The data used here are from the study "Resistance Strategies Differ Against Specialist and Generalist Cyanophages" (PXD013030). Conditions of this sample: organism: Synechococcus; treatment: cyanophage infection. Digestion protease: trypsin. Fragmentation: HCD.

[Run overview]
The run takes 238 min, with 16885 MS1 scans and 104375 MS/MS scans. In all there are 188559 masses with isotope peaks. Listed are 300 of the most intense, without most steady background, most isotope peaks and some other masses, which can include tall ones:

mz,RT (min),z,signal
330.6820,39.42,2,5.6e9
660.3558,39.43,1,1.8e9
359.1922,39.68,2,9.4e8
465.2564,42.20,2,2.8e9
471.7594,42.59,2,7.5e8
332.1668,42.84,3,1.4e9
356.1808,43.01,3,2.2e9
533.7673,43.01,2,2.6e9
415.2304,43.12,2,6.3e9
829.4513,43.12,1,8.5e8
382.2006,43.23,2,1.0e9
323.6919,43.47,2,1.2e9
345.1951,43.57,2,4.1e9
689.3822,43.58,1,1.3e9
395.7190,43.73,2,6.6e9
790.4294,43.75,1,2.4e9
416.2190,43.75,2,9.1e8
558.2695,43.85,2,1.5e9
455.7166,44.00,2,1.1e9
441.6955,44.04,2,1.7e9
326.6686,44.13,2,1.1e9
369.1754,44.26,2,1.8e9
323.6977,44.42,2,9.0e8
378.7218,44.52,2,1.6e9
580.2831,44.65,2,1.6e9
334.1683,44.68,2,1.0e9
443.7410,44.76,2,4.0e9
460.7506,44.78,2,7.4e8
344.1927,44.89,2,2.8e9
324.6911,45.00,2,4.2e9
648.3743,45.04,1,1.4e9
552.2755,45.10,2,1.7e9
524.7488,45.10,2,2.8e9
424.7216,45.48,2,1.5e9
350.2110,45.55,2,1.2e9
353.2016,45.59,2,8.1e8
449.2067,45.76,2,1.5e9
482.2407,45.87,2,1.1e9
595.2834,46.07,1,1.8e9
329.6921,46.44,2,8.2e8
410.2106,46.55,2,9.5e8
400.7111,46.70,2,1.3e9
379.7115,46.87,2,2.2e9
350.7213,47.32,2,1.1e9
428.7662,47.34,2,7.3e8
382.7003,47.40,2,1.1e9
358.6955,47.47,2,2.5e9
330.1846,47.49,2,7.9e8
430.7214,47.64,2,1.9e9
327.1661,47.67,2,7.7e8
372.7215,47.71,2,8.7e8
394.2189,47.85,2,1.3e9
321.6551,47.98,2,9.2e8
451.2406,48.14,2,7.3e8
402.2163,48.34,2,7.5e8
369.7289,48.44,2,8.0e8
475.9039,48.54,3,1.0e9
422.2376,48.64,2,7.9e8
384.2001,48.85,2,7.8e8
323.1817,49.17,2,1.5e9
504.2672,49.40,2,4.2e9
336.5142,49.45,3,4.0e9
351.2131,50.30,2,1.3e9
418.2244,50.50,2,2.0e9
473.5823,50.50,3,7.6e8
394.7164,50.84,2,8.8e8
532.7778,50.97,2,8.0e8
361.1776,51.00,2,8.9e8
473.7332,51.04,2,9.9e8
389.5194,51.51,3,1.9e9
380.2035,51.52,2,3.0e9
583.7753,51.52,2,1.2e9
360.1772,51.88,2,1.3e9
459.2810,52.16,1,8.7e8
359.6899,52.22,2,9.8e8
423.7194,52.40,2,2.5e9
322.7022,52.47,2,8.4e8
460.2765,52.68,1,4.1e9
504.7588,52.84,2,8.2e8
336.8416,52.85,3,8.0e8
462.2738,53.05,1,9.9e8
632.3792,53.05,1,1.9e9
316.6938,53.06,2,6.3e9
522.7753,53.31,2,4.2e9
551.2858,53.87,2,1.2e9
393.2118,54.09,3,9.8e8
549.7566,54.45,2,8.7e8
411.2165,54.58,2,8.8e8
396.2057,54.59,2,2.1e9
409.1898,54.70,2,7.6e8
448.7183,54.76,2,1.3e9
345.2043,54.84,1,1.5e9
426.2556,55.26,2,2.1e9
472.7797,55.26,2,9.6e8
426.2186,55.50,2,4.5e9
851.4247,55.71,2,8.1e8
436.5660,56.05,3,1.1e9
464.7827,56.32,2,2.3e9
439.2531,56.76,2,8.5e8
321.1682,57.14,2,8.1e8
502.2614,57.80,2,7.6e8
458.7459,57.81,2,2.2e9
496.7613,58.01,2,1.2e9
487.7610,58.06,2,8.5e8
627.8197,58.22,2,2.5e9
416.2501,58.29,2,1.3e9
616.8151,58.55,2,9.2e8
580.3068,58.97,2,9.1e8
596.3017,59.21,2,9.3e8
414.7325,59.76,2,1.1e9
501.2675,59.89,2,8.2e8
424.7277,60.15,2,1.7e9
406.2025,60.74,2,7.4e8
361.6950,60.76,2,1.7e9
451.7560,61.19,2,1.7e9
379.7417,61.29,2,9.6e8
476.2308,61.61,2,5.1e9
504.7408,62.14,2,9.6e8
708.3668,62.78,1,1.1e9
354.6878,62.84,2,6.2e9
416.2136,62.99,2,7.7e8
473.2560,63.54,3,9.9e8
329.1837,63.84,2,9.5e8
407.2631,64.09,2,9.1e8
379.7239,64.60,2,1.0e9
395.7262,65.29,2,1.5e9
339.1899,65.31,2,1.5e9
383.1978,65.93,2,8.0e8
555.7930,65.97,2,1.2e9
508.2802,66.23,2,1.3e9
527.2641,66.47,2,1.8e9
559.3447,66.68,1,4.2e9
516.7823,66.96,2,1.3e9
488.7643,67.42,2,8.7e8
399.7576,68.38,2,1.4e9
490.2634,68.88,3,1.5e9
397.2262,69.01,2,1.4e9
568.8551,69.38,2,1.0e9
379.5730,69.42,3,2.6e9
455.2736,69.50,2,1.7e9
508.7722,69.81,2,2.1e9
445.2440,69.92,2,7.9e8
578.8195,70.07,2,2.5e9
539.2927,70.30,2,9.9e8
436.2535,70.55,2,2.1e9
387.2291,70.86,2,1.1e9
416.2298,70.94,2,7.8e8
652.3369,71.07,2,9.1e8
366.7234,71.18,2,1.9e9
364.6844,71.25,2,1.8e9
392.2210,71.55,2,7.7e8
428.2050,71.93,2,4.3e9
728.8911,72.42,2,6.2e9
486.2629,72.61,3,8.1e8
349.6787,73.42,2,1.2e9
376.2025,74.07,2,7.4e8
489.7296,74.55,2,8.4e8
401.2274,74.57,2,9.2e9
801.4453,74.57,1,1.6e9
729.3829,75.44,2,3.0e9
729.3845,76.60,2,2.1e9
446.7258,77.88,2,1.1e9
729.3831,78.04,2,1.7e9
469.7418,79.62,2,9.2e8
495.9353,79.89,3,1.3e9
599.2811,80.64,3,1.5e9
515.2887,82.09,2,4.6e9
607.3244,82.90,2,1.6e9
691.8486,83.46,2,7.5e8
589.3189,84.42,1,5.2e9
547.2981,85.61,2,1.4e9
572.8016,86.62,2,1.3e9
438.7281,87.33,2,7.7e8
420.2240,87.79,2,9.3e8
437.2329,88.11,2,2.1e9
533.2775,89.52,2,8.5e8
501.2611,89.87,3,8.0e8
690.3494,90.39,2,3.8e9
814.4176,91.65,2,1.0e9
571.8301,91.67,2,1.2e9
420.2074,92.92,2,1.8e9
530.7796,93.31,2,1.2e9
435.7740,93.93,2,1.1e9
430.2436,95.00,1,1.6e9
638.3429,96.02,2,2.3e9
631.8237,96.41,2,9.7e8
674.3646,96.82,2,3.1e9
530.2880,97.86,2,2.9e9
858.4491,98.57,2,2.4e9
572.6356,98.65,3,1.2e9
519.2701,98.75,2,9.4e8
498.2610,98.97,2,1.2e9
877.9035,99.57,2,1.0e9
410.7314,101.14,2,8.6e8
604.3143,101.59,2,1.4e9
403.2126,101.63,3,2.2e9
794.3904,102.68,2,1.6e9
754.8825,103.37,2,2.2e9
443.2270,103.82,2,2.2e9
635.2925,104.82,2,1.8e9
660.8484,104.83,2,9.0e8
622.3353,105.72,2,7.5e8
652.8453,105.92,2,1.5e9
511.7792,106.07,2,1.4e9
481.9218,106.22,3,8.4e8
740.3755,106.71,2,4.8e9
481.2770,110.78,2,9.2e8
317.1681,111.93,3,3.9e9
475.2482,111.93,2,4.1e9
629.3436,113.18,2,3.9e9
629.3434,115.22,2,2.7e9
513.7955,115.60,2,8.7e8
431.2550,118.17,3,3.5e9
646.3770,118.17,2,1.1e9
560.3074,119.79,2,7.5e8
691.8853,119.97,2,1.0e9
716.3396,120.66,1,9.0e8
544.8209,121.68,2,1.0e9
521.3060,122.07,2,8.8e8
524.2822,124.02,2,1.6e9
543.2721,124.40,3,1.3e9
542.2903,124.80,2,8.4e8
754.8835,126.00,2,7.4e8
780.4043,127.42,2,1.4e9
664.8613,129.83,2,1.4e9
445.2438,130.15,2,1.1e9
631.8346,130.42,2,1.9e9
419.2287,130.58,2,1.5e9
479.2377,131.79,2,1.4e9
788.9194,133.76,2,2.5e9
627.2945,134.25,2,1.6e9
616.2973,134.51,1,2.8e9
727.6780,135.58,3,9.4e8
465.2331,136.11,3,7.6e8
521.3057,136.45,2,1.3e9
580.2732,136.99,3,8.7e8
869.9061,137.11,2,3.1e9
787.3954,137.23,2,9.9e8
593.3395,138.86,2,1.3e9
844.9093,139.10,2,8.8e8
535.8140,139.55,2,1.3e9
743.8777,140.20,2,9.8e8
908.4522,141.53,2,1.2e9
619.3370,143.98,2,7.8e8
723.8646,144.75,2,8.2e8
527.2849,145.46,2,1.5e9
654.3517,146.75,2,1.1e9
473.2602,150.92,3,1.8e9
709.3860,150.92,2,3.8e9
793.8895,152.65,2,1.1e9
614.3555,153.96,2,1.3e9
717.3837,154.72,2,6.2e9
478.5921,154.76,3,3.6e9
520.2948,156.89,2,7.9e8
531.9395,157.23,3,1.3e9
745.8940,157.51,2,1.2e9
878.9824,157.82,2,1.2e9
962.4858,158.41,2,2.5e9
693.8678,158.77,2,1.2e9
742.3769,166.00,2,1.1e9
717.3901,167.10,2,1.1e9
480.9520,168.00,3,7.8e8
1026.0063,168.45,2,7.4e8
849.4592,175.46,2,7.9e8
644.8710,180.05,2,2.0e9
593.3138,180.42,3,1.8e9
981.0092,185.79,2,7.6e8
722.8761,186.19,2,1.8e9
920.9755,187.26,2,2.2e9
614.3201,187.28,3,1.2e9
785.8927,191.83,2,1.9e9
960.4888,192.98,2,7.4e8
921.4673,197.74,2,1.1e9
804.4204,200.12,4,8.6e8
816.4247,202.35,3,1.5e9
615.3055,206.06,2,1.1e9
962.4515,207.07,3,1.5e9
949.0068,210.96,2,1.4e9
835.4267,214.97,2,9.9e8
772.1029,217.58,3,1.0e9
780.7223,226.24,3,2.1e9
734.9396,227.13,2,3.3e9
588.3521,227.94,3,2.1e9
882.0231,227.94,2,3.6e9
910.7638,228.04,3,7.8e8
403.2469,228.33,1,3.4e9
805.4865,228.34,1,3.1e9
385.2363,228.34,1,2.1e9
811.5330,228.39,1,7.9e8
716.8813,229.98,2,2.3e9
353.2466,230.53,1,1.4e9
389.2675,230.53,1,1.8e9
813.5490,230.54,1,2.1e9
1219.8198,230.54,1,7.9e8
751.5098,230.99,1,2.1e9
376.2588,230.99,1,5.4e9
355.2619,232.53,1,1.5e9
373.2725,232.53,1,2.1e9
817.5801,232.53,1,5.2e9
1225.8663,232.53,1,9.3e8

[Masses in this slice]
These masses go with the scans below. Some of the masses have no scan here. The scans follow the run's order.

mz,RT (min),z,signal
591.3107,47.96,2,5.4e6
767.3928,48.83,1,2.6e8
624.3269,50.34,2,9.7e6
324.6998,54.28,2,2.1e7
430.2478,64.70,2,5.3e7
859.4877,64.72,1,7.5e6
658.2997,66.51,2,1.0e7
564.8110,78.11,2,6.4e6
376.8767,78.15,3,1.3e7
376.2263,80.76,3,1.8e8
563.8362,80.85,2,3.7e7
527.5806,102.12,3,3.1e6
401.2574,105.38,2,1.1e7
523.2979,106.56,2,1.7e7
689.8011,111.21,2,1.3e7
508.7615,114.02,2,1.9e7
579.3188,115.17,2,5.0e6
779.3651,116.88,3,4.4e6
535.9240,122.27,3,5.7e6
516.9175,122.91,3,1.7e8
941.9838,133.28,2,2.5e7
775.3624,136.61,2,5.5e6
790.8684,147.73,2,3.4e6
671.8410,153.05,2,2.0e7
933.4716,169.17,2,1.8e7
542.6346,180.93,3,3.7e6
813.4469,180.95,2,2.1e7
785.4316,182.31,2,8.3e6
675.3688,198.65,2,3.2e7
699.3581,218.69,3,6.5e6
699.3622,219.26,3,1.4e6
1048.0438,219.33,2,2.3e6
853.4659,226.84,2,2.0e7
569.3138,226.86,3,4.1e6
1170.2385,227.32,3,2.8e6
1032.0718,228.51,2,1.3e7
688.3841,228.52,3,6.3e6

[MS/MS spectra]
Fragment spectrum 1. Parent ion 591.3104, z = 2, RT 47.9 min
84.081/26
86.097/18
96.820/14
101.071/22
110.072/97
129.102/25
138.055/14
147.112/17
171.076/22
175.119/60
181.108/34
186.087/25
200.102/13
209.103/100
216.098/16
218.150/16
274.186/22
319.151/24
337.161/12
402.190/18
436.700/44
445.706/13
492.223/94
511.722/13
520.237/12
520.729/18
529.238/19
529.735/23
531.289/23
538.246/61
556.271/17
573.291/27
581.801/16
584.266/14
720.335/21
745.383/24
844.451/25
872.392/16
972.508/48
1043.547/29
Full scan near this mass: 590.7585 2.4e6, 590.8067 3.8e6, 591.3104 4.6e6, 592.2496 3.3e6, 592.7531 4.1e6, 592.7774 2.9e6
Fragment assignments: b2 at 209.10, immonium H at 110.07, y1 at 175.12, y8 at 972.51, a2 at 181.11, y9 at 1043.55, y7 at 844.45, b3-H2O at 319.15, y6 at 745.38, y4 at 531.29, y2 at 274.19, immonium Q at 101.07, p-H2O++ at 581.80, int. AQ at 200.10, b8-NH3++ at 445.71, b3 at 337.16
Putative peptide: HAQVVDQEVR at M+1 - 0.99

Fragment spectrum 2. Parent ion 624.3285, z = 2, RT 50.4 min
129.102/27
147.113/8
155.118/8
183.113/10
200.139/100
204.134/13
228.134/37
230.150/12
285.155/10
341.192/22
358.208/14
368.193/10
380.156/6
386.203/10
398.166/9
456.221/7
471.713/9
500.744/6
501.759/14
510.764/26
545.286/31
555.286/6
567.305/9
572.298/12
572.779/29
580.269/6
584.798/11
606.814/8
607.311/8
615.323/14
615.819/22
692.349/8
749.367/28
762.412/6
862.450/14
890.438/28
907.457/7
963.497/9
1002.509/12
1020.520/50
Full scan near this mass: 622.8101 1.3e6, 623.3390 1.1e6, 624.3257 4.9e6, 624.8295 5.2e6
Fragment assignments: a2 at 200.14, y10 at 1020.52, b2 at 228.13, b9-NH3 at 890.44, y7 at 749.37, y1-H2O at 129.10, y10++ at 510.76, p-NH3++ at 615.82, y3 at 341.19, p-H2O++ at 615.32, y8 at 862.45, y10-H2O++ at 501.76, a4 at 358.21, y2 at 204.13, y10-H2O at 1002.51, b3 at 285.16, b4-H2O at 368.19, b4 at 386.20, y9 at 963.50, y11++ at 567.31, y1 at 147.11, y6 at 692.35, y4 at 456.22, b9 at 907.46, y5 at 555.29
Putative peptide: NIGTIGHVDHGK - 0.99

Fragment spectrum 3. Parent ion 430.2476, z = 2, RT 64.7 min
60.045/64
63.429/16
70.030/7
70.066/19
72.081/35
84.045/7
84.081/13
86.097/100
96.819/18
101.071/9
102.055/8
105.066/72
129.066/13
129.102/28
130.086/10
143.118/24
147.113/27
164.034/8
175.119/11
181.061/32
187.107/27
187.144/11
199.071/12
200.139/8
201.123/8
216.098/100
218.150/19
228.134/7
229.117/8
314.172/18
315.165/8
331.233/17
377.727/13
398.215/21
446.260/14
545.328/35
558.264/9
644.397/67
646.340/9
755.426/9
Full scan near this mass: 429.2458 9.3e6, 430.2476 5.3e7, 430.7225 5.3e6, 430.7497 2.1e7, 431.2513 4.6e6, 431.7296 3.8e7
Fragment assignments: b2 at 216.10, immonium L/I at 86.10, y6 at 644.40, a1 at 60.05, immonium V at 72.08, y5 at 545.33, y1-H2O at 129.10, y1 at 147.11, y2 at 218.15, int. VVD at 314.17, y3 at 331.23, y4 at 446.26, immonium K-NH3 at 84.08, y7-H2O++ at 377.73, b2-NH3 at 199.07, y1-NH3 at 130.09, y7-NH3 at 755.43, immonium Q at 101.07, b3 at 315.17, y2-H2O at 200.14, y2-NH3 at 201.12, int. DL at 229.12, immonium Q-NH3 at 84.05, int. QV at 228.13
Putative peptide: SQVVDLAK - 0.99

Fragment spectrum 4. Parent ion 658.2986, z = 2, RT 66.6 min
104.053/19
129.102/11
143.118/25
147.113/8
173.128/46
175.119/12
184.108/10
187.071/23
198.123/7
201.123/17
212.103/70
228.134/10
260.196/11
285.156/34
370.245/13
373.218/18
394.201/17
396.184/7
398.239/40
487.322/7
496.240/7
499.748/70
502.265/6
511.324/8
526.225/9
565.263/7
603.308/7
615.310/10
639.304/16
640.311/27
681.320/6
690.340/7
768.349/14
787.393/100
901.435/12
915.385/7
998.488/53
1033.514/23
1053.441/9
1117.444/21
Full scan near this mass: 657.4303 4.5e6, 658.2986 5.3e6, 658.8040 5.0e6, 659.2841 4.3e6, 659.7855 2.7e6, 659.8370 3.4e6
Fragment assignments: y7 at 787.39, y9++ at 499.75, int. PN at 212.10, y9 at 998.49, b2 at 187.07, immonium M at 104.05, y3 at 373.22, y7++ at 394.20, y8 at 901.44, y1 at 175.12, int. PN-CO at 184.11, y10++ at 565.26, y5 at 603.31, int. PNPS at 396.18, y6 at 690.34, y4 at 502.27
Putative peptide: EGMPNPSTEPTR - 0.99
Likely co-fragmented peptide: SLSDM(ox)SGQSFDK/2 at m/z 659.28, with y1 at 147.11, b2 at 201.12, y4 at 496.24, y6 at 681.32, y7 at 768.35, y8 at 915.39, y10 at 1117.44

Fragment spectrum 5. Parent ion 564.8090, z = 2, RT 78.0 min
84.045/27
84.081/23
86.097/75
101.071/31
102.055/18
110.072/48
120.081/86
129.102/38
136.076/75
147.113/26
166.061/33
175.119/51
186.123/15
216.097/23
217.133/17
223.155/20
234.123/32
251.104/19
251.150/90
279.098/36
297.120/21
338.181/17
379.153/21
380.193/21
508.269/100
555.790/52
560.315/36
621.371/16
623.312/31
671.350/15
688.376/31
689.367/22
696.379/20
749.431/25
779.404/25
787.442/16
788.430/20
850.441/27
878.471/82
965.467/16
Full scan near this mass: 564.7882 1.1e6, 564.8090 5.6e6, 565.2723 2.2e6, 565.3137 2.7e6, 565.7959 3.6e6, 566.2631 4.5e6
Fragment assignments: y8++ at 508.27, b2 at 251.15, y7 at 878.47, immonium Y at 136.08, immonium L/I at 86.10, y1 at 175.12, immonium H at 110.07, immonium Q at 101.07, immonium E-H2O at 84.05, y6 at 749.43, b3 at 380.19, a2 at 223.16, immonium E at 102.06, y2 at 338.18, y5 at 621.37
Putative peptide: LHEQGLIYR - 0.99

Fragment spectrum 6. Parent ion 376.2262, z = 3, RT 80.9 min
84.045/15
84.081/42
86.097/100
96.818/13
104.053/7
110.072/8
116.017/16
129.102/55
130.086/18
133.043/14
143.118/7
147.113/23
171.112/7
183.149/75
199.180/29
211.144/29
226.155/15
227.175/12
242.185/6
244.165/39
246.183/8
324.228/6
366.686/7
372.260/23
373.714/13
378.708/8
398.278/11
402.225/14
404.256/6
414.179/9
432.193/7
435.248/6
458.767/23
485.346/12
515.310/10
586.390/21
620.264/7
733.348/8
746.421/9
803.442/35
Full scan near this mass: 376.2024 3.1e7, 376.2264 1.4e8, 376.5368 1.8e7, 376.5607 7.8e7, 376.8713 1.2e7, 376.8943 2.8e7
Fragment assignments: immonium L/I at 86.10, a2 at 183.15, y1-H2O at 129.10, immonium K-NH3 at 84.08, y2 at 244.17, y7 at 803.44, b2 at 211.14, int. LL-CO at 199.18, y8++ at 458.77, y3 at 372.26, y1 at 147.11, y5 at 586.39, y1-NH3 at 130.09, y2-H2O at 226.16, y7++ at 402.23, immonium C(cam) at 133.04, y6++ at 373.71, y4 at 485.35, int. LL at 227.18, y9++ at 515.31, y6 at 746.42, int. LG-CO at 143.12, int. LGC(cam)T at 432.19, int. LG at 171.11, b3 at 324.23, int. IK at 242.19
Putative peptide: PLLGC(cam)TIKPK - 0.99

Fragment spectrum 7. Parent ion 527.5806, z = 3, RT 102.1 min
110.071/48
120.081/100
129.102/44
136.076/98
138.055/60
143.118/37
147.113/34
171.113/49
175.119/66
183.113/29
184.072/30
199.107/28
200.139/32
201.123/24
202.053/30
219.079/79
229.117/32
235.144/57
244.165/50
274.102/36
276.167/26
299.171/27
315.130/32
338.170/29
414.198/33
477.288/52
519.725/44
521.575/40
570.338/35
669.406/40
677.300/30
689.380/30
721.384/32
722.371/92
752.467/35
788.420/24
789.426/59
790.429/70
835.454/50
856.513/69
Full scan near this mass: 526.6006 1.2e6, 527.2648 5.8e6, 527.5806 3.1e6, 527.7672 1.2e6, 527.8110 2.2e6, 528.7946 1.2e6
Fragment assignments: immonium F at 120.08, y1 at 175.12, immonium H at 110.07, p-H2O+++ at 521.58, a2 at 200.14, y11++ at 677.30
Putative peptide: QVFGNAHVM(diox)NFER - 0.30

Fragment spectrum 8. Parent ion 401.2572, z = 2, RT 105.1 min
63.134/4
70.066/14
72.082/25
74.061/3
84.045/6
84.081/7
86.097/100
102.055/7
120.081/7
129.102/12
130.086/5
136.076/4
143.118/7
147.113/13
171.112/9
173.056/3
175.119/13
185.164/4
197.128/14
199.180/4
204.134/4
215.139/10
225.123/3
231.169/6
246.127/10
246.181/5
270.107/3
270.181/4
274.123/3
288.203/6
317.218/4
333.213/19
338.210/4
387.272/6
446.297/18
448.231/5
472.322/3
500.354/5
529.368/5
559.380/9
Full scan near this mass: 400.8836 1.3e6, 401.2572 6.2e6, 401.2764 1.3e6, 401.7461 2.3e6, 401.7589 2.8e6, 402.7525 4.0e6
Fragment assignments: immonium L/I at 86.10, immonium V at 72.08, y3 at 333.21, y4 at 446.30, y1 at 147.11, y1-H2O at 129.10, a2 at 215.14, y5 at 559.38, immonium K-NH3 at 84.08, a1 at 102.06, immonium E-H2O at 84.05, y2 at 246.18, y1-NH3 at 130.09, b3-H2O at 338.21, b2-H2O at 225.12
Putative peptide: ELILSVK - 0.98

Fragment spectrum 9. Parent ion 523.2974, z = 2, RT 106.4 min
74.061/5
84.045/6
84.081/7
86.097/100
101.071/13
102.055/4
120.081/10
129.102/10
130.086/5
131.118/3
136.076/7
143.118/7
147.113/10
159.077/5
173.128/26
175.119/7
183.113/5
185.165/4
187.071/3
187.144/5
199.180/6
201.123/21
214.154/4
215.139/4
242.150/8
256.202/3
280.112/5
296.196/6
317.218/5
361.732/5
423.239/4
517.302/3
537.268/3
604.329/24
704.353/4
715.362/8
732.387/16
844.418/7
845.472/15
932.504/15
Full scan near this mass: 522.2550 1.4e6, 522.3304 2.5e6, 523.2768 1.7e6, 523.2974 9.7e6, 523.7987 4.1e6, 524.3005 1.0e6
Fragment assignments: immonium L/I at 86.10, a2 at 173.13, y6 at 604.33, b2 at 201.12, y7 at 732.39, y8 at 845.47, y9 at 932.50, immonium Q at 101.07, y1 at 147.11, y1-H2O at 129.10, y7-NH3 at 715.36, int. LQ at 242.15, immonium K-NH3 at 84.08, b3-H2O at 296.20, immonium E-H2O at 84.05, int. SA at 159.08, b2-H2O at 183.11, y3 at 317.22, y1-NH3 at 130.09, y8++ at 423.24, int. LQ-CO at 214.15, immonium E at 102.06, int. EG at 187.07, y5 at 517.30
Putative peptide: LSLQSAEGLK - 0.99

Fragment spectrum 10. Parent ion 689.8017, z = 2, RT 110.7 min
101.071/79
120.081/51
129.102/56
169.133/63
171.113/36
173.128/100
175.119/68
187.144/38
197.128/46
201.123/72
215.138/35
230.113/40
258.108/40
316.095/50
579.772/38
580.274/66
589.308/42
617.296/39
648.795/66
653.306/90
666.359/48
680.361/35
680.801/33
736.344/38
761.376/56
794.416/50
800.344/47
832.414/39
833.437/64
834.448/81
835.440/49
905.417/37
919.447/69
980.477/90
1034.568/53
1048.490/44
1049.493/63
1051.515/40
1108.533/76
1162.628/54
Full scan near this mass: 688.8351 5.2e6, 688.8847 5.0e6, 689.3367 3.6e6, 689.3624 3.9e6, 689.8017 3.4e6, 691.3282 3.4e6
Fragment assignments: a1 at 101.07, y1 at 175.12, immonium F at 120.08, b3-NH3 at 316.10, y6 at 800.34, p-H2O++ at 680.80
Putative peptide: QGM(ox)FVM(diox)PFMSR - 0.25; else QGM(ox)FVMPFM(diox)SR - 0.10
Too few site-determining ions to place the modification firmly.

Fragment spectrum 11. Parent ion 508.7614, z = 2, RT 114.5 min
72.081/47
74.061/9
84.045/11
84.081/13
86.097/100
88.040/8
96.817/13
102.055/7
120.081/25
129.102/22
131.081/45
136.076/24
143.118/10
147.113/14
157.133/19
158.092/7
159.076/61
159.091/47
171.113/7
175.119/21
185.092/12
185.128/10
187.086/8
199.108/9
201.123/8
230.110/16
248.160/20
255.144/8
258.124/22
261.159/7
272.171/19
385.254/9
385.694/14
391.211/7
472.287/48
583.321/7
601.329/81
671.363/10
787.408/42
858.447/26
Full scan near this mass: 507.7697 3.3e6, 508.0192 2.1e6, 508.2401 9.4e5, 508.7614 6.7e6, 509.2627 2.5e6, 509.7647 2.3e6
Fragment assignments: immonium L/I at 86.10, y5 at 601.33, b2 at 159.08, y4 at 472.29, immonium W at 159.09, a2 at 131.08, y6 at 787.41, y7 at 858.45, int. AW at 258.12, y1 at 175.12, y2 at 272.17, b3 at 230.11, y6-NH3++ at 385.69, immonium E-H2O at 84.05, y3 at 385.25, int. SL at 201.12, y2-NH3 at 255.14, immonium E at 102.06, y1-NH3 at 158.09, y5-H2O at 583.32
Putative peptide: SAAWESLPR - 0.99

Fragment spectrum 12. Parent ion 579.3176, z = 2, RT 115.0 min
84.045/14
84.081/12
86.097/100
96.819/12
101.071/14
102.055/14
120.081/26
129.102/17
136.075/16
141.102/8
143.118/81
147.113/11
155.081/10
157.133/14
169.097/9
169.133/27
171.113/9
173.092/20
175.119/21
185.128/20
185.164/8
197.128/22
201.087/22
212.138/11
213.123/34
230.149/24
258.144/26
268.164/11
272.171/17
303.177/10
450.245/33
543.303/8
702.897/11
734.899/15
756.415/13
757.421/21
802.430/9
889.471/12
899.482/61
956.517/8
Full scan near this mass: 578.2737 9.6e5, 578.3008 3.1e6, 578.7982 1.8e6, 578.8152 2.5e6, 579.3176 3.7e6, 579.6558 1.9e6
Fragment assignments: none made
Putative peptide: none found

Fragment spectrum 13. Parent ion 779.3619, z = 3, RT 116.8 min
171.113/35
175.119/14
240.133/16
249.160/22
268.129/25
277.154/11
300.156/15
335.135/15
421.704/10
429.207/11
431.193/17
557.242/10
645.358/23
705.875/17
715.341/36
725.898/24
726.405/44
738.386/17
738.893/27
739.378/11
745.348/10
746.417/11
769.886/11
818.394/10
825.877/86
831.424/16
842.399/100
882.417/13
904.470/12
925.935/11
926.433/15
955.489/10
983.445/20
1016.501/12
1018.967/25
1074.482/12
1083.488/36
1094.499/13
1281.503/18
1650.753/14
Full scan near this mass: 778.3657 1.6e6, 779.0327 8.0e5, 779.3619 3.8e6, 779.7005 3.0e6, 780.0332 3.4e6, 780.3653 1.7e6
Fragment assignments: y6 at 645.36, b20++ at 1094.50, y9 at 904.47, y7 at 746.42
Putative peptide: FPYTTQMEGPN(deam)YSATPEGKSK at M+2 - 0.30; else FPYTTQMEGPNYSATPEGKSK at M+3 - 0.20; else FPYTTQ(deam)MEGPNYSATPEGKSK at M+2 - 0.10
Deamidation and a 13C precursor both add about 1 Da.

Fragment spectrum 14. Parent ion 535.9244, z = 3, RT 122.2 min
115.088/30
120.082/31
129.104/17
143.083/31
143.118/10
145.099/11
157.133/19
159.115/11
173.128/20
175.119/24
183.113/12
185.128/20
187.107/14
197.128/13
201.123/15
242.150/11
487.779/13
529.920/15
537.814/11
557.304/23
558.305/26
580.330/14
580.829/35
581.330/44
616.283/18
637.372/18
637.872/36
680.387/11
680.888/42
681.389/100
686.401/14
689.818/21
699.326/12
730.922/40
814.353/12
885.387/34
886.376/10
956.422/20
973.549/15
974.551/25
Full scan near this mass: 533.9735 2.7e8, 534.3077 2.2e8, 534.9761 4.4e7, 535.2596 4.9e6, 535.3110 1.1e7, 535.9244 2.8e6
Fragment assignments: immonium F at 120.08, y1 at 175.12, y11++ at 689.82, y10++ at 616.28, p-H2O+++ at 529.92
Putative peptide: QVFGNAHVM(cam)NFER - 0.25; else QVFGNAH(cam)VMNFER - 0.10
Too few site-determining ions to place the modification firmly.

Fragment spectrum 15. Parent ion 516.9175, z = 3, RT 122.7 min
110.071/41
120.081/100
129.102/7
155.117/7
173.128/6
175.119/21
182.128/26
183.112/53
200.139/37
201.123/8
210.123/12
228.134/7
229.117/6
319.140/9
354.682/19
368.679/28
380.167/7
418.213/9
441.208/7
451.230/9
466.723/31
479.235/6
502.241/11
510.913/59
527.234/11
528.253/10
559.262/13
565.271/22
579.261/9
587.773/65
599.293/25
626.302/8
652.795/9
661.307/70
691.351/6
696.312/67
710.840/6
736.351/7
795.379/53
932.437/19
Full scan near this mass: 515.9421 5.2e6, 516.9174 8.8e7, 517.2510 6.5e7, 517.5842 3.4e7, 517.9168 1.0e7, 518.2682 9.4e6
Fragment assignments: immonium F at 120.08, y11++ at 661.31, y5 at 696.31, y10++ at 587.77, p-H2O+++ at 510.91, y6 at 795.38, immonium H at 110.07, a2 at 200.14, y7++ at 466.72, b7-H2O++ at 368.68, b6-H2O at 599.29, y4 at 565.27, y1 at 175.12, y7 at 932.44, y9++ at 559.26, b2-H2O at 210.12, y8++ at 502.24, b5-H2O at 528.25, y11-NH3++ at 652.80, int. FGN at 319.14, y10-NH3++ at 579.26, y3 at 451.23, b8-H2O++ at 418.21, b2 at 228.13, b7-H2O at 736.35, int. GNAH at 380.17, y11+++ at 441.21, y12++ at 710.84
Putative peptide: QVFGNAHVMNFER - 0.99

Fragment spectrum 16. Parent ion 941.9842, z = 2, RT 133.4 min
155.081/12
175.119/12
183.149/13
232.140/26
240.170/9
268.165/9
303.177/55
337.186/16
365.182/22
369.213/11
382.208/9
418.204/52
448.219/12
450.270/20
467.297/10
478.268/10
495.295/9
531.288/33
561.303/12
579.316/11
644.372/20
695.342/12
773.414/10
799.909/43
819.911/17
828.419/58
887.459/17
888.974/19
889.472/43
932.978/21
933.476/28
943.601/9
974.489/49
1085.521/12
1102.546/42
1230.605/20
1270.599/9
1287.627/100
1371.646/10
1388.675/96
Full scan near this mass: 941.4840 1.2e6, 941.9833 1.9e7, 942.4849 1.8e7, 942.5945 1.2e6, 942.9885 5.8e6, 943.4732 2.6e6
Fragment assignments: y12 at 1287.63, y13 at 1388.68, y16++ at 828.42, y3 at 303.18, y4 at 418.20, y9 at 974.49, y15++ at 799.91, y10 at 1102.55, y5 at 531.29, p-NH3++ at 933.48, y2 at 232.14, b4-NH3 at 365.18, p-H2O++ at 932.98, y6 at 644.37, y11 at 1230.61, y8 at 887.46, y16-NH3++ at 819.91, y1 at 175.12, y10-NH3 at 1085.52, int. GP at 155.08, int. GPIT at 369.21, b6-NH3 at 579.32, b5-NH3 at 478.27, a5 at 467.30, y13-NH3 at 1371.65, y7 at 773.41, int. GPI at 268.17, b5 at 495.30, b4 at 382.21, y12-NH3 at 1270.60
Putative peptide: LNGPITGQQSNELLDAGR - 0.99

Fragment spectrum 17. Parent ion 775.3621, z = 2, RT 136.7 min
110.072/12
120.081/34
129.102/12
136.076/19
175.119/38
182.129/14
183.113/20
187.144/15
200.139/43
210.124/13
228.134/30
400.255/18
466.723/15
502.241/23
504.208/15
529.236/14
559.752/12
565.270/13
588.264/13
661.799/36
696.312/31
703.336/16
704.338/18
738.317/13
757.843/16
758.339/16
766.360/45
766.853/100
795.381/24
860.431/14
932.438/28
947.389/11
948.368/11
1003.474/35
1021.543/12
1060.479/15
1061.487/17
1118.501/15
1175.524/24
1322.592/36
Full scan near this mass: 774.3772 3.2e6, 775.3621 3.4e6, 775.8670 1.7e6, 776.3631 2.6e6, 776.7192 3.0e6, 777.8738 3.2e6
Against scan 15, this peptide measures about 0.98 Da heavier. Recurring here: that scan's b2, y1, y4, y5, y6, y7, y7++ and y8++. Shifted by that mass, divided by the ion's charge: that scan's y9++ to 559.75, y10++ to 588.26, y11++ to 661.80.
Fragment assignments: p-NH3++ at 766.85, p-H2O++ at 766.36, a2 at 200.14, y1 at 175.12, y11 at 1322.59, y11++ at 661.80, y8 at 1003.47, immonium F at 120.08, y5 at 696.31, b2 at 228.13, y7 at 932.44, y10 at 1175.52, y6 at 795.38, y8++ at 502.24, y7++ at 466.72, y9 at 1118.50, b5-H2O at 529.24, b2-H2O at 210.12, y4 at 565.27, y10++ at 588.26, b7-NH3 at 738.32, immonium H at 110.07, y9++ at 559.75
Putative peptide: QVFGN(deam)AHVMNFER - 0.99

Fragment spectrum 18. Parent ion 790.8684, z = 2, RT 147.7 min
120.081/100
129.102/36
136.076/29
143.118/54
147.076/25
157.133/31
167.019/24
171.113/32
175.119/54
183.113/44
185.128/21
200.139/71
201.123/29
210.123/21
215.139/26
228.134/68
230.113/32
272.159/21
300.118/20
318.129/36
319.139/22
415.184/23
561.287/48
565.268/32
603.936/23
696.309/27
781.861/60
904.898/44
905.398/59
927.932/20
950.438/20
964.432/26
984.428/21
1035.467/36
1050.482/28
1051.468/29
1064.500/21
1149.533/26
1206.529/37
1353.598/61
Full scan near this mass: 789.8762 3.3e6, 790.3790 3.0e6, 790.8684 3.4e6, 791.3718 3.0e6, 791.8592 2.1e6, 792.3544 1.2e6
Compared with scan 15, this peptide measures about 31.99 Da heavier. Shared peaks include that scan's b2, y1 and y4. Moved by the same mass: that scan's y7 to 964.43.
Fragment assignments: immonium F at 120.08, a2 at 200.14, b2 at 228.13, y11 at 1353.60, p-H2O++ at 781.86, y1 at 175.12, y10 at 1206.53, y8 at 1035.47, y4 at 565.27, y7 at 964.43, int. FGN at 319.14, b2-H2O at 210.12
Putative peptide: QVFGNAH(ox)VM(ox)NFER - 0.70

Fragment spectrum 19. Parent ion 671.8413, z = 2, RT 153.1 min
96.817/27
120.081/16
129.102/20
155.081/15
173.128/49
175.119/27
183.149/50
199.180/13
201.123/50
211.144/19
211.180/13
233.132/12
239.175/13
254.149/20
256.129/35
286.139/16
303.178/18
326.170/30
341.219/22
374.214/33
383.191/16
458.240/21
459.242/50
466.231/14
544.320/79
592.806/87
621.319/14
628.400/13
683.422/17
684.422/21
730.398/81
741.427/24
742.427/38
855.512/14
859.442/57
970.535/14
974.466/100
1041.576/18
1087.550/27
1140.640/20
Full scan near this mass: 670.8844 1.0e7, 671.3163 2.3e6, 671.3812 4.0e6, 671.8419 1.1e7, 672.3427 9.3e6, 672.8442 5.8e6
Fragment assignments: y9 at 974.47, y11++ at 592.81, y7 at 730.40, y6 at 544.32, y8 at 859.44, int. PL-CO at 183.15, b3 at 256.13, y4 at 374.21, int. PLD at 326.17, y10 at 1087.55, y1 at 175.12, int. PL at 211.14, y3 at 303.18, int. GPLD at 383.19, int. GP at 155.08, b5-H2O at 466.23, y12++ at 621.32
Putative peptide: TGPLDEWGIAGAR - 0.99

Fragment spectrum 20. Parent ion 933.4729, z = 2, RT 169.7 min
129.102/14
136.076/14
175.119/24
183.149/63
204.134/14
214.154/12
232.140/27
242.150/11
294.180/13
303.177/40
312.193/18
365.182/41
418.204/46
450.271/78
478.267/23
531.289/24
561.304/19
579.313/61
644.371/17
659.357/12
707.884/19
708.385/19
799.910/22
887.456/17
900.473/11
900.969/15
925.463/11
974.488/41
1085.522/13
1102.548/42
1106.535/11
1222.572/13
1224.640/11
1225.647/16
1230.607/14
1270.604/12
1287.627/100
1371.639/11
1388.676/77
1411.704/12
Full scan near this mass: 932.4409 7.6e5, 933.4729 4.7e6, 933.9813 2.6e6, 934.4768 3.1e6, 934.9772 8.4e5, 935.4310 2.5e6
Against scan 16, this peptide measures about 17.02 Da lighter. Shared peaks include that scan's y6, y8, y9, y10, y11, y12, y13 and y15++. Shifted by that mass: scan 16's b4 to 365.18, b5 to 478.27.
Fragment assignments: y12 at 1287.63, a5 at 450.27, y13 at 1388.68, b6 at 579.31, y4 at 418.20, y10 at 1102.55, b4 at 365.18, y9 at 974.49, y3 at 303.18, y2 at 232.14, y5 at 531.29, y1 at 175.12, b5 at 478.27, y15++ at 799.91, b6-H2O at 561.30, int. PIT at 312.19, y6 at 644.37, y8 at 887.46, y11 at 1230.61, int. PIT-H2O at 294.18, y10-NH3 at 1085.52, b12 at 1222.57, y12-NH3 at 1270.60, y13-NH3 at 1371.64
Putative peptide: LN(-nh3)GPITGQQSNELLDAGR - 0.70

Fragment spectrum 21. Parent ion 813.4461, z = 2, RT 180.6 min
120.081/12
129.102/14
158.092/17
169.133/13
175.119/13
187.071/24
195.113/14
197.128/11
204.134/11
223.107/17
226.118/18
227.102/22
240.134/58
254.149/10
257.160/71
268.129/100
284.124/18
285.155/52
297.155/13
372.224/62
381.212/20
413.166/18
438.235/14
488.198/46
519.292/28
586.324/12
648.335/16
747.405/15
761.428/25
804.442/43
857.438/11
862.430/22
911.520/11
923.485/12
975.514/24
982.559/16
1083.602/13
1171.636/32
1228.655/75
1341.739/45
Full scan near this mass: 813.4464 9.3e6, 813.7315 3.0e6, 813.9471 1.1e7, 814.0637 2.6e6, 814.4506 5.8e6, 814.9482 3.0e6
Fragment assignments: none made
Putative peptide: no reliable match

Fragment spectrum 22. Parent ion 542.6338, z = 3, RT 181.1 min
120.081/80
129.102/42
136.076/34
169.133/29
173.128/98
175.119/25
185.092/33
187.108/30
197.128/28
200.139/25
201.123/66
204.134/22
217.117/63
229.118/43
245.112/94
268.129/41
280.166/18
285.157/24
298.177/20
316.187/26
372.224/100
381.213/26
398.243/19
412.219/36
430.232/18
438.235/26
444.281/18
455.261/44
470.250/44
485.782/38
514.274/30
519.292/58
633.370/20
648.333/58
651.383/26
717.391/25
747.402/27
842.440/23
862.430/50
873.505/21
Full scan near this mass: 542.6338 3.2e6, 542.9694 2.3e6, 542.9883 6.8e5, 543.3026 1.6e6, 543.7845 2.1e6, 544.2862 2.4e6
Fragment assignments: y4 at 372.22, immonium F at 120.08, int. LD-CO at 201.12, y5 at 519.29, y6 at 648.33, y8 at 862.43, b4 at 455.26, int. LD at 229.12, y1-H2O at 129.10, b2-NH3 at 268.13, y2-NH3 at 187.11, int. PV-CO at 169.13, int. PV at 197.13, y7 at 747.40, b3-NH3 at 381.21, b4-NH3 at 438.24, b6 at 651.38, b2 at 285.16, y2 at 204.13, b6-H2O at 633.37, b3 at 398.24
Putative peptide: (cam)-QVIGPVLDVEFPAGK - 0.65

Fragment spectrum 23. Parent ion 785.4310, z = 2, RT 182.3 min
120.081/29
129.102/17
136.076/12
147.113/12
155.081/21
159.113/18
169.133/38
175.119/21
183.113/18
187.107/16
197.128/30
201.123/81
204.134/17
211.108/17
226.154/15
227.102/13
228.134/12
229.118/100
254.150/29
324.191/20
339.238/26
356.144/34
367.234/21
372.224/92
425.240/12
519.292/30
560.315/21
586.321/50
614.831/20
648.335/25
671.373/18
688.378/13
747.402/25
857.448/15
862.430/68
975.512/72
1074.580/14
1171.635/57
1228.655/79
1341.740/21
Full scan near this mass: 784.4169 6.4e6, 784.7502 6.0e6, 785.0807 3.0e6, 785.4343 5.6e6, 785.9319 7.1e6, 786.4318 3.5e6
Fragment assignments: b2 at 229.12, y4 at 372.22, a2 at 201.12, y12 at 1228.66, y9 at 975.51, y8 at 862.43, y11 at 1171.64, y11++ at 586.32, int. PV-CO at 169.13, y5 at 519.29, int. PV at 197.13, immonium F at 120.08, int. GPV at 254.15, y6 at 648.34, y7 at 747.40, int. VIGP at 367.23, int. GP at 155.08, y13 at 1341.74, y12++ at 614.83, b3-H2O at 324.19, y13++ at 671.37, b2-H2O at 211.11, y1-H2O at 129.10, y2 at 204.13, y2-NH3 at 187.11, y10 at 1074.58, y1 at 147.11, int. PVLD at 425.24
Putative peptide: Q(deam)VIGPVLDVEFPAGK - 0.98

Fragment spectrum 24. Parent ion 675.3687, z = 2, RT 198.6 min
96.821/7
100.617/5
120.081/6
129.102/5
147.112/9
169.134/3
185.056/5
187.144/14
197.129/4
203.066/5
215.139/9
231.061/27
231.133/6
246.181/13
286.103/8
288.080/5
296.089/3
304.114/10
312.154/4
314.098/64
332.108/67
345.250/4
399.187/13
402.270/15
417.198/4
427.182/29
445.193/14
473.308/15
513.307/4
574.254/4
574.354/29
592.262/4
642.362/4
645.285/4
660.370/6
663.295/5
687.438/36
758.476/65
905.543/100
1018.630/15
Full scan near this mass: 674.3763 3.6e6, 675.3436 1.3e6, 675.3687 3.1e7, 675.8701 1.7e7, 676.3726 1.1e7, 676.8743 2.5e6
Fragment assignments: y9 at 905.54, b3 at 332.11, y8 at 758.48, b3-H2O at 314.10, y7 at 687.44, y6 at 574.35, b4-H2O at 427.18, b2 at 231.06, y5 at 473.31, y4 at 402.27, y10 at 1018.63, b4 at 445.19, int. TL-CO at 187.14, y2 at 246.18, a3 at 304.11, y1 at 147.11, int. TL at 215.14, immonium F at 120.08, a2 at 203.07, b6 at 663.30, y1-H2O at 129.10, b5 at 592.26, int. TL-H2O at 197.13, b6-H2O at 645.29, a4 at 417.20, b5-H2O at 574.25, y3 at 345.25
Putative peptide: DDTLFALTAGVVK - 0.99

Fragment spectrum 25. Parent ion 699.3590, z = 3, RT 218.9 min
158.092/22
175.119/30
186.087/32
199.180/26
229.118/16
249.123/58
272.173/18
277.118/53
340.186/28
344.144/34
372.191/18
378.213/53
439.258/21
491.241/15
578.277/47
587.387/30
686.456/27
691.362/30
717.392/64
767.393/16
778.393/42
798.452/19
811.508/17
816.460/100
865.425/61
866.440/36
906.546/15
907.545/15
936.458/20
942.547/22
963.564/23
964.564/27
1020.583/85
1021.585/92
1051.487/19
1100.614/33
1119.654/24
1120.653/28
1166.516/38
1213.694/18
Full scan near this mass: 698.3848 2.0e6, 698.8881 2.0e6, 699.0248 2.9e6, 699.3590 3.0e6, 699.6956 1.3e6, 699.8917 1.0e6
Fragment assignments: b2 at 229.12, y7 at 767.39
Putative peptide: N(deam)LNTNNQAVFIVLEASGYK - 0.45; else NLNTN(deam)NQAVFIVLEASGYK - 0.05; else NLNTNN(deam)QAVFIVLEASGYK - 0.05

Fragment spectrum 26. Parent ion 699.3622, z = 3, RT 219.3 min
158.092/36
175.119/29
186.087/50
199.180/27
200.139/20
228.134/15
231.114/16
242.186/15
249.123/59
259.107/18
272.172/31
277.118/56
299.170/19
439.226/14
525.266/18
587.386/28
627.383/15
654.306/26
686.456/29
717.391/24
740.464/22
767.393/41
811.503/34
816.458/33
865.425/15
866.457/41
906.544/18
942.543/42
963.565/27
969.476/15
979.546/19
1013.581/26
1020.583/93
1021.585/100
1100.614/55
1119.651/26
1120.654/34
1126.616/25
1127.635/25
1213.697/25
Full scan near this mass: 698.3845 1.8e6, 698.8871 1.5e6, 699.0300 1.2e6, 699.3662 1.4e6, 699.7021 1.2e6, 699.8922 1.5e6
Fragment assignments: y7 at 767.39, y8 at 866.46, y6 at 654.31, y10 at 1126.62, a2 at 200.14, y9 at 979.55, y5 at 525.27, b2 at 228.13, b9 at 969.48
Putative peptide: NLNTNNQAVFIVLEASGYK at M+1 - 0.60; else NLNTN(deam)NQAVFIVLEASGYK - 0.10; else NLNTNN(deam)QAVFIVLEASGYK - 0.10; else NLN(deam)TNNQAVFIVLEASGYK - 0.05
Deamidation and a 13C precursor both add about 1 Da.

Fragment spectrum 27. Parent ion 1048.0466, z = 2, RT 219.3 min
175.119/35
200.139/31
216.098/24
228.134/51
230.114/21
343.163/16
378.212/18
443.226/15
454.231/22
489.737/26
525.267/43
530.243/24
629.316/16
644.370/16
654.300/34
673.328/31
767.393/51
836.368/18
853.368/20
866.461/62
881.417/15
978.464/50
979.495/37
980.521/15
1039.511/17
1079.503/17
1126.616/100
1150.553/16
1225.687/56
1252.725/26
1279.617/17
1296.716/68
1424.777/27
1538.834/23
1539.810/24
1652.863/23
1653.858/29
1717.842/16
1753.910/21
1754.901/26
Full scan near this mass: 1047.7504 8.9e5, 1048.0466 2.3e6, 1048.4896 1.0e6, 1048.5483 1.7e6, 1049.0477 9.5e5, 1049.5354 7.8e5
Fragment assignments: y10 at 1126.62, y12 at 1296.72, y8 at 866.46, y11 at 1225.69, b2 at 228.13, y7 at 767.39, y5 at 525.27, a2 at 200.14, y15 iso1 at 1653.86, y13 at 1424.78, y16 iso1 at 1754.90, int. NT at 216.10, y14 at 1538.83, y15 at 1652.86, y4 at 454.23, y16 at 1753.91, b4 at 443.23
Putative peptide: NLNTNNQAVFIVLEASGYK - 0.99

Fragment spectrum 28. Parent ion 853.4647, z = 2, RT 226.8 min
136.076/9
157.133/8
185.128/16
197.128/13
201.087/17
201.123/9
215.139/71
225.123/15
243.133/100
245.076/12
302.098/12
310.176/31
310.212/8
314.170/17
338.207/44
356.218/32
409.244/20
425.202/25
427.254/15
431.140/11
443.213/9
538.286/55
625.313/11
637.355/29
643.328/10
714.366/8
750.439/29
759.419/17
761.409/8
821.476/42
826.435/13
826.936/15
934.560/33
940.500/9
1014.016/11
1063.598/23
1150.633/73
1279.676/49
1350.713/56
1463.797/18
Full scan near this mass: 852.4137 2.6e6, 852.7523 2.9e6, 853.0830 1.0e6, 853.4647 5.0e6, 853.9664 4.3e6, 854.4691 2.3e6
Fragment assignments: b2 at 243.13, y10 at 1150.63, a2 at 215.14, y12 at 1350.71, y4 at 538.29, y11 at 1279.68, b3-H2O at 338.21, y7 at 821.48, y8 at 934.56, b3 at 356.22, y2 at 310.18, y5 at 637.36, y6 at 750.44, y3 at 425.20, y9 at 1063.60, b4-H2O at 409.24, y13 at 1463.80, int. LAE at 314.17, int. AE at 201.09, int. LA at 185.13, b2-H2O at 225.12, b4 at 427.25, b6-H2O at 625.31, b6 at 643.33, immonium Y at 136.08, int. LA-CO at 157.13
Putative peptide: ELLAESELALVLDYK - 0.99

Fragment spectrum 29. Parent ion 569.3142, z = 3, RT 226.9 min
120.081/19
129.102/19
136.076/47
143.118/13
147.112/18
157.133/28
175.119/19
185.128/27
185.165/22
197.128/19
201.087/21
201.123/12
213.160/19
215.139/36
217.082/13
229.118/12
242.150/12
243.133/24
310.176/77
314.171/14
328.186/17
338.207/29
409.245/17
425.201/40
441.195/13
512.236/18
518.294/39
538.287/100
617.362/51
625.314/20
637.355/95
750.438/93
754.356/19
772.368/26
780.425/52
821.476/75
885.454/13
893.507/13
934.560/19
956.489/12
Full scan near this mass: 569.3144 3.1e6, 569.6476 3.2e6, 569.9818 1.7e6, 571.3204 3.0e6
The same neutral mass as scan 28, at another charge and at about the same time. Shared peaks include scan 28's b2, y2, y3, y4, y5, y6, y7 and y8.
Fragment assignments: y4 at 538.29, y5 at 637.36, y6 at 750.44, y2 at 310.18, y7 at 821.48, y14-NH3++ at 780.43, immonium Y at 136.08, y3 at 425.20, a2 at 215.14, b3-H2O at 338.21, int. LA-CO at 157.13, int. LA at 185.13, b7 at 772.37, b2 at 243.13, int. LV-CO at 185.17, int. AE at 201.09, b6-H2O at 625.31, y8 at 934.56, int. LV at 213.16, y1-H2O at 129.10, b7-H2O at 754.36, y1 at 147.11, b4-H2O at 409.25, int. VLD at 328.19, int. LAE at 314.17, int. ES at 217.08, b8 at 885.45, int. LD-CO at 201.12, b9 at 956.49, int. LD at 229.12
Putative peptide: ELLAESELALVLDYK - 0.99

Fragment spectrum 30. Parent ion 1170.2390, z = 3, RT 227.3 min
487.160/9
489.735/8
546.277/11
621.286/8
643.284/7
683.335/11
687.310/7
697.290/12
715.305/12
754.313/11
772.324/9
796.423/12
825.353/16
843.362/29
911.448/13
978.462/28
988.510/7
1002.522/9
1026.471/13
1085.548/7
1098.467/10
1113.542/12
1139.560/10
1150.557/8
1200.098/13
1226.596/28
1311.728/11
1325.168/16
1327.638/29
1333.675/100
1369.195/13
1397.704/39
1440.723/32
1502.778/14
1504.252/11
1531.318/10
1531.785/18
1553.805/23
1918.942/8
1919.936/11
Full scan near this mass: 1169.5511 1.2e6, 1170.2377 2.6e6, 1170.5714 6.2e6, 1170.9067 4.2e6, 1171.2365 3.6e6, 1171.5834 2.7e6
Fragment assignments: y24++ at 1333.68, y26++ at 1397.70, y12 at 1440.72, y11 at 1327.64, b9 at 843.36, y10 at 1226.60, y13 at 1553.81, y24-NH3++ at 1325.17, b9-H2O at 825.35, y28++ at 1502.78, y25++ at 1369.20, y21++ at 1200.10, y7 at 911.45, y8 at 1026.47, b7-H2O at 697.29, b7 at 715.31, y6 at 796.42, y5 at 683.34, b8-H2O at 754.31, y4 at 546.28, y9 at 1139.56, b8 at 772.32, b5-H2O at 487.16, a7 at 687.31
Putative peptide: EASC(cam)GPIGAPAVTSDLSENVILTSLDDLHNWAR - 0.90

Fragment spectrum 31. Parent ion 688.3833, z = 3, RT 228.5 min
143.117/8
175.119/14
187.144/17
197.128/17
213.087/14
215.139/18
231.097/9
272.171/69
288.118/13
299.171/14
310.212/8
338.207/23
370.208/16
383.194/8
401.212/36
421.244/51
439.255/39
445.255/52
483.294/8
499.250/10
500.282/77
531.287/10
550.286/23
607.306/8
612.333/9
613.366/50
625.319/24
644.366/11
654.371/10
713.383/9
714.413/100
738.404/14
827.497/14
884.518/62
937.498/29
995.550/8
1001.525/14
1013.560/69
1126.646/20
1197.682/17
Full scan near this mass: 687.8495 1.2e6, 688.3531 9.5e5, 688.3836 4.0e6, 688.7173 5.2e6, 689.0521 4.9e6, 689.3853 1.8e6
Fragment assignments: y6 at 714.41, y4 at 500.28, y2 at 272.17, y9 at 1013.56, y8 at 884.52, b4-H2O at 421.24, y5 at 613.37, b4 at 439.26, y3 at 401.21, b9 at 937.50, b6 at 625.32, b5-H2O at 550.29, b3 at 338.21, y10 at 1126.65, int. LT at 215.14, a2 at 197.13, y11 at 1197.68, int. LT-CO at 187.14, int. GLQA at 370.21, int. TE-H2O at 213.09, b7 at 738.40, y1 at 175.12, y7 at 827.50, int. GLQ at 299.17, int. TEG at 288.12, y12-H2O++ at 654.37, int. TE at 231.10, a3 at 310.21, b6-H2O at 607.31, y9-H2O at 995.55
Putative peptide: (pyro)-QLLTEGLQAIEGITLVEPR - 0.99

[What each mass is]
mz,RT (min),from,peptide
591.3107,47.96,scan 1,HAQVVDQEVR at M+1
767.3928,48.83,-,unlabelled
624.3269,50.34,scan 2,NIGTIGHVDHGK
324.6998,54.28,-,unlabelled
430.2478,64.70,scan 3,SQVVDLAK
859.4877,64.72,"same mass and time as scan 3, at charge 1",SQVVDLAK
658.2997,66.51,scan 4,EGMPNPSTEPTR
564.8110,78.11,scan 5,LHEQGLIYR
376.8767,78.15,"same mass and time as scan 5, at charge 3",LHEQGLIYR
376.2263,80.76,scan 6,PLLGC(cam)TIKPK
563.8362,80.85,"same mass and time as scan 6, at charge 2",PLLGC(cam)TIKPK
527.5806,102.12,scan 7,QVFGNAHVM(diox)NFER (only a guess)
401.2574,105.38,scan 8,ELILSVK
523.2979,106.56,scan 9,LSLQSAEGLK
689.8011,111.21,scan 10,QGM(ox)FVM(diox)PFMSR (only a guess)
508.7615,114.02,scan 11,SAAWESLPR
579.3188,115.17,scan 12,unlabelled
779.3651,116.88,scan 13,FPYTTQMEGPN(deam)YSATPEGKSK at M+2 (only a guess)
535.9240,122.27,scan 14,QVFGNAHVM(cam)NFER (only a guess)
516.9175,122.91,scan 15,QVFGNAHVMNFER
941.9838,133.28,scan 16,LNGPITGQQSNELLDAGR
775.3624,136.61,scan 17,QVFGN(deam)AHVMNFER
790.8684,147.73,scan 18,QVFGNAH(ox)VM(ox)NFER (uncertain)
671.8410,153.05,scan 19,TGPLDEWGIAGAR
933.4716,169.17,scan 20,LN(-nh3)GPITGQQSNELLDAGR (uncertain)
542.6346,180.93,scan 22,(cam)-QVIGPVLDVEFPAGK (uncertain)
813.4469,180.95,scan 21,unlabelled
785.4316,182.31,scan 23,Q(deam)VIGPVLDVEFPAGK
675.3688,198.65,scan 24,DDTLFALTAGVVK
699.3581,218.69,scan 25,N(deam)LNTNNQAVFIVLEASGYK (only a guess)
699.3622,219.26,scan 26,NLNTNNQAVFIVLEASGYK at M+1 (uncertain)
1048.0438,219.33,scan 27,NLNTNNQAVFIVLEASGYK
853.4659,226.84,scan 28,ELLAESELALVLDYK
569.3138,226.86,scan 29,ELLAESELALVLDYK
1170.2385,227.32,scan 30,EASC(cam)GPIGAPAVTSDLSENVILTSLDDLHNWAR
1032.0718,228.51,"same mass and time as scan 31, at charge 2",(pyro)-QLLTEGLQAIEGITLVEPR
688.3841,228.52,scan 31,(pyro)-QLLTEGLQAIEGITLVEPR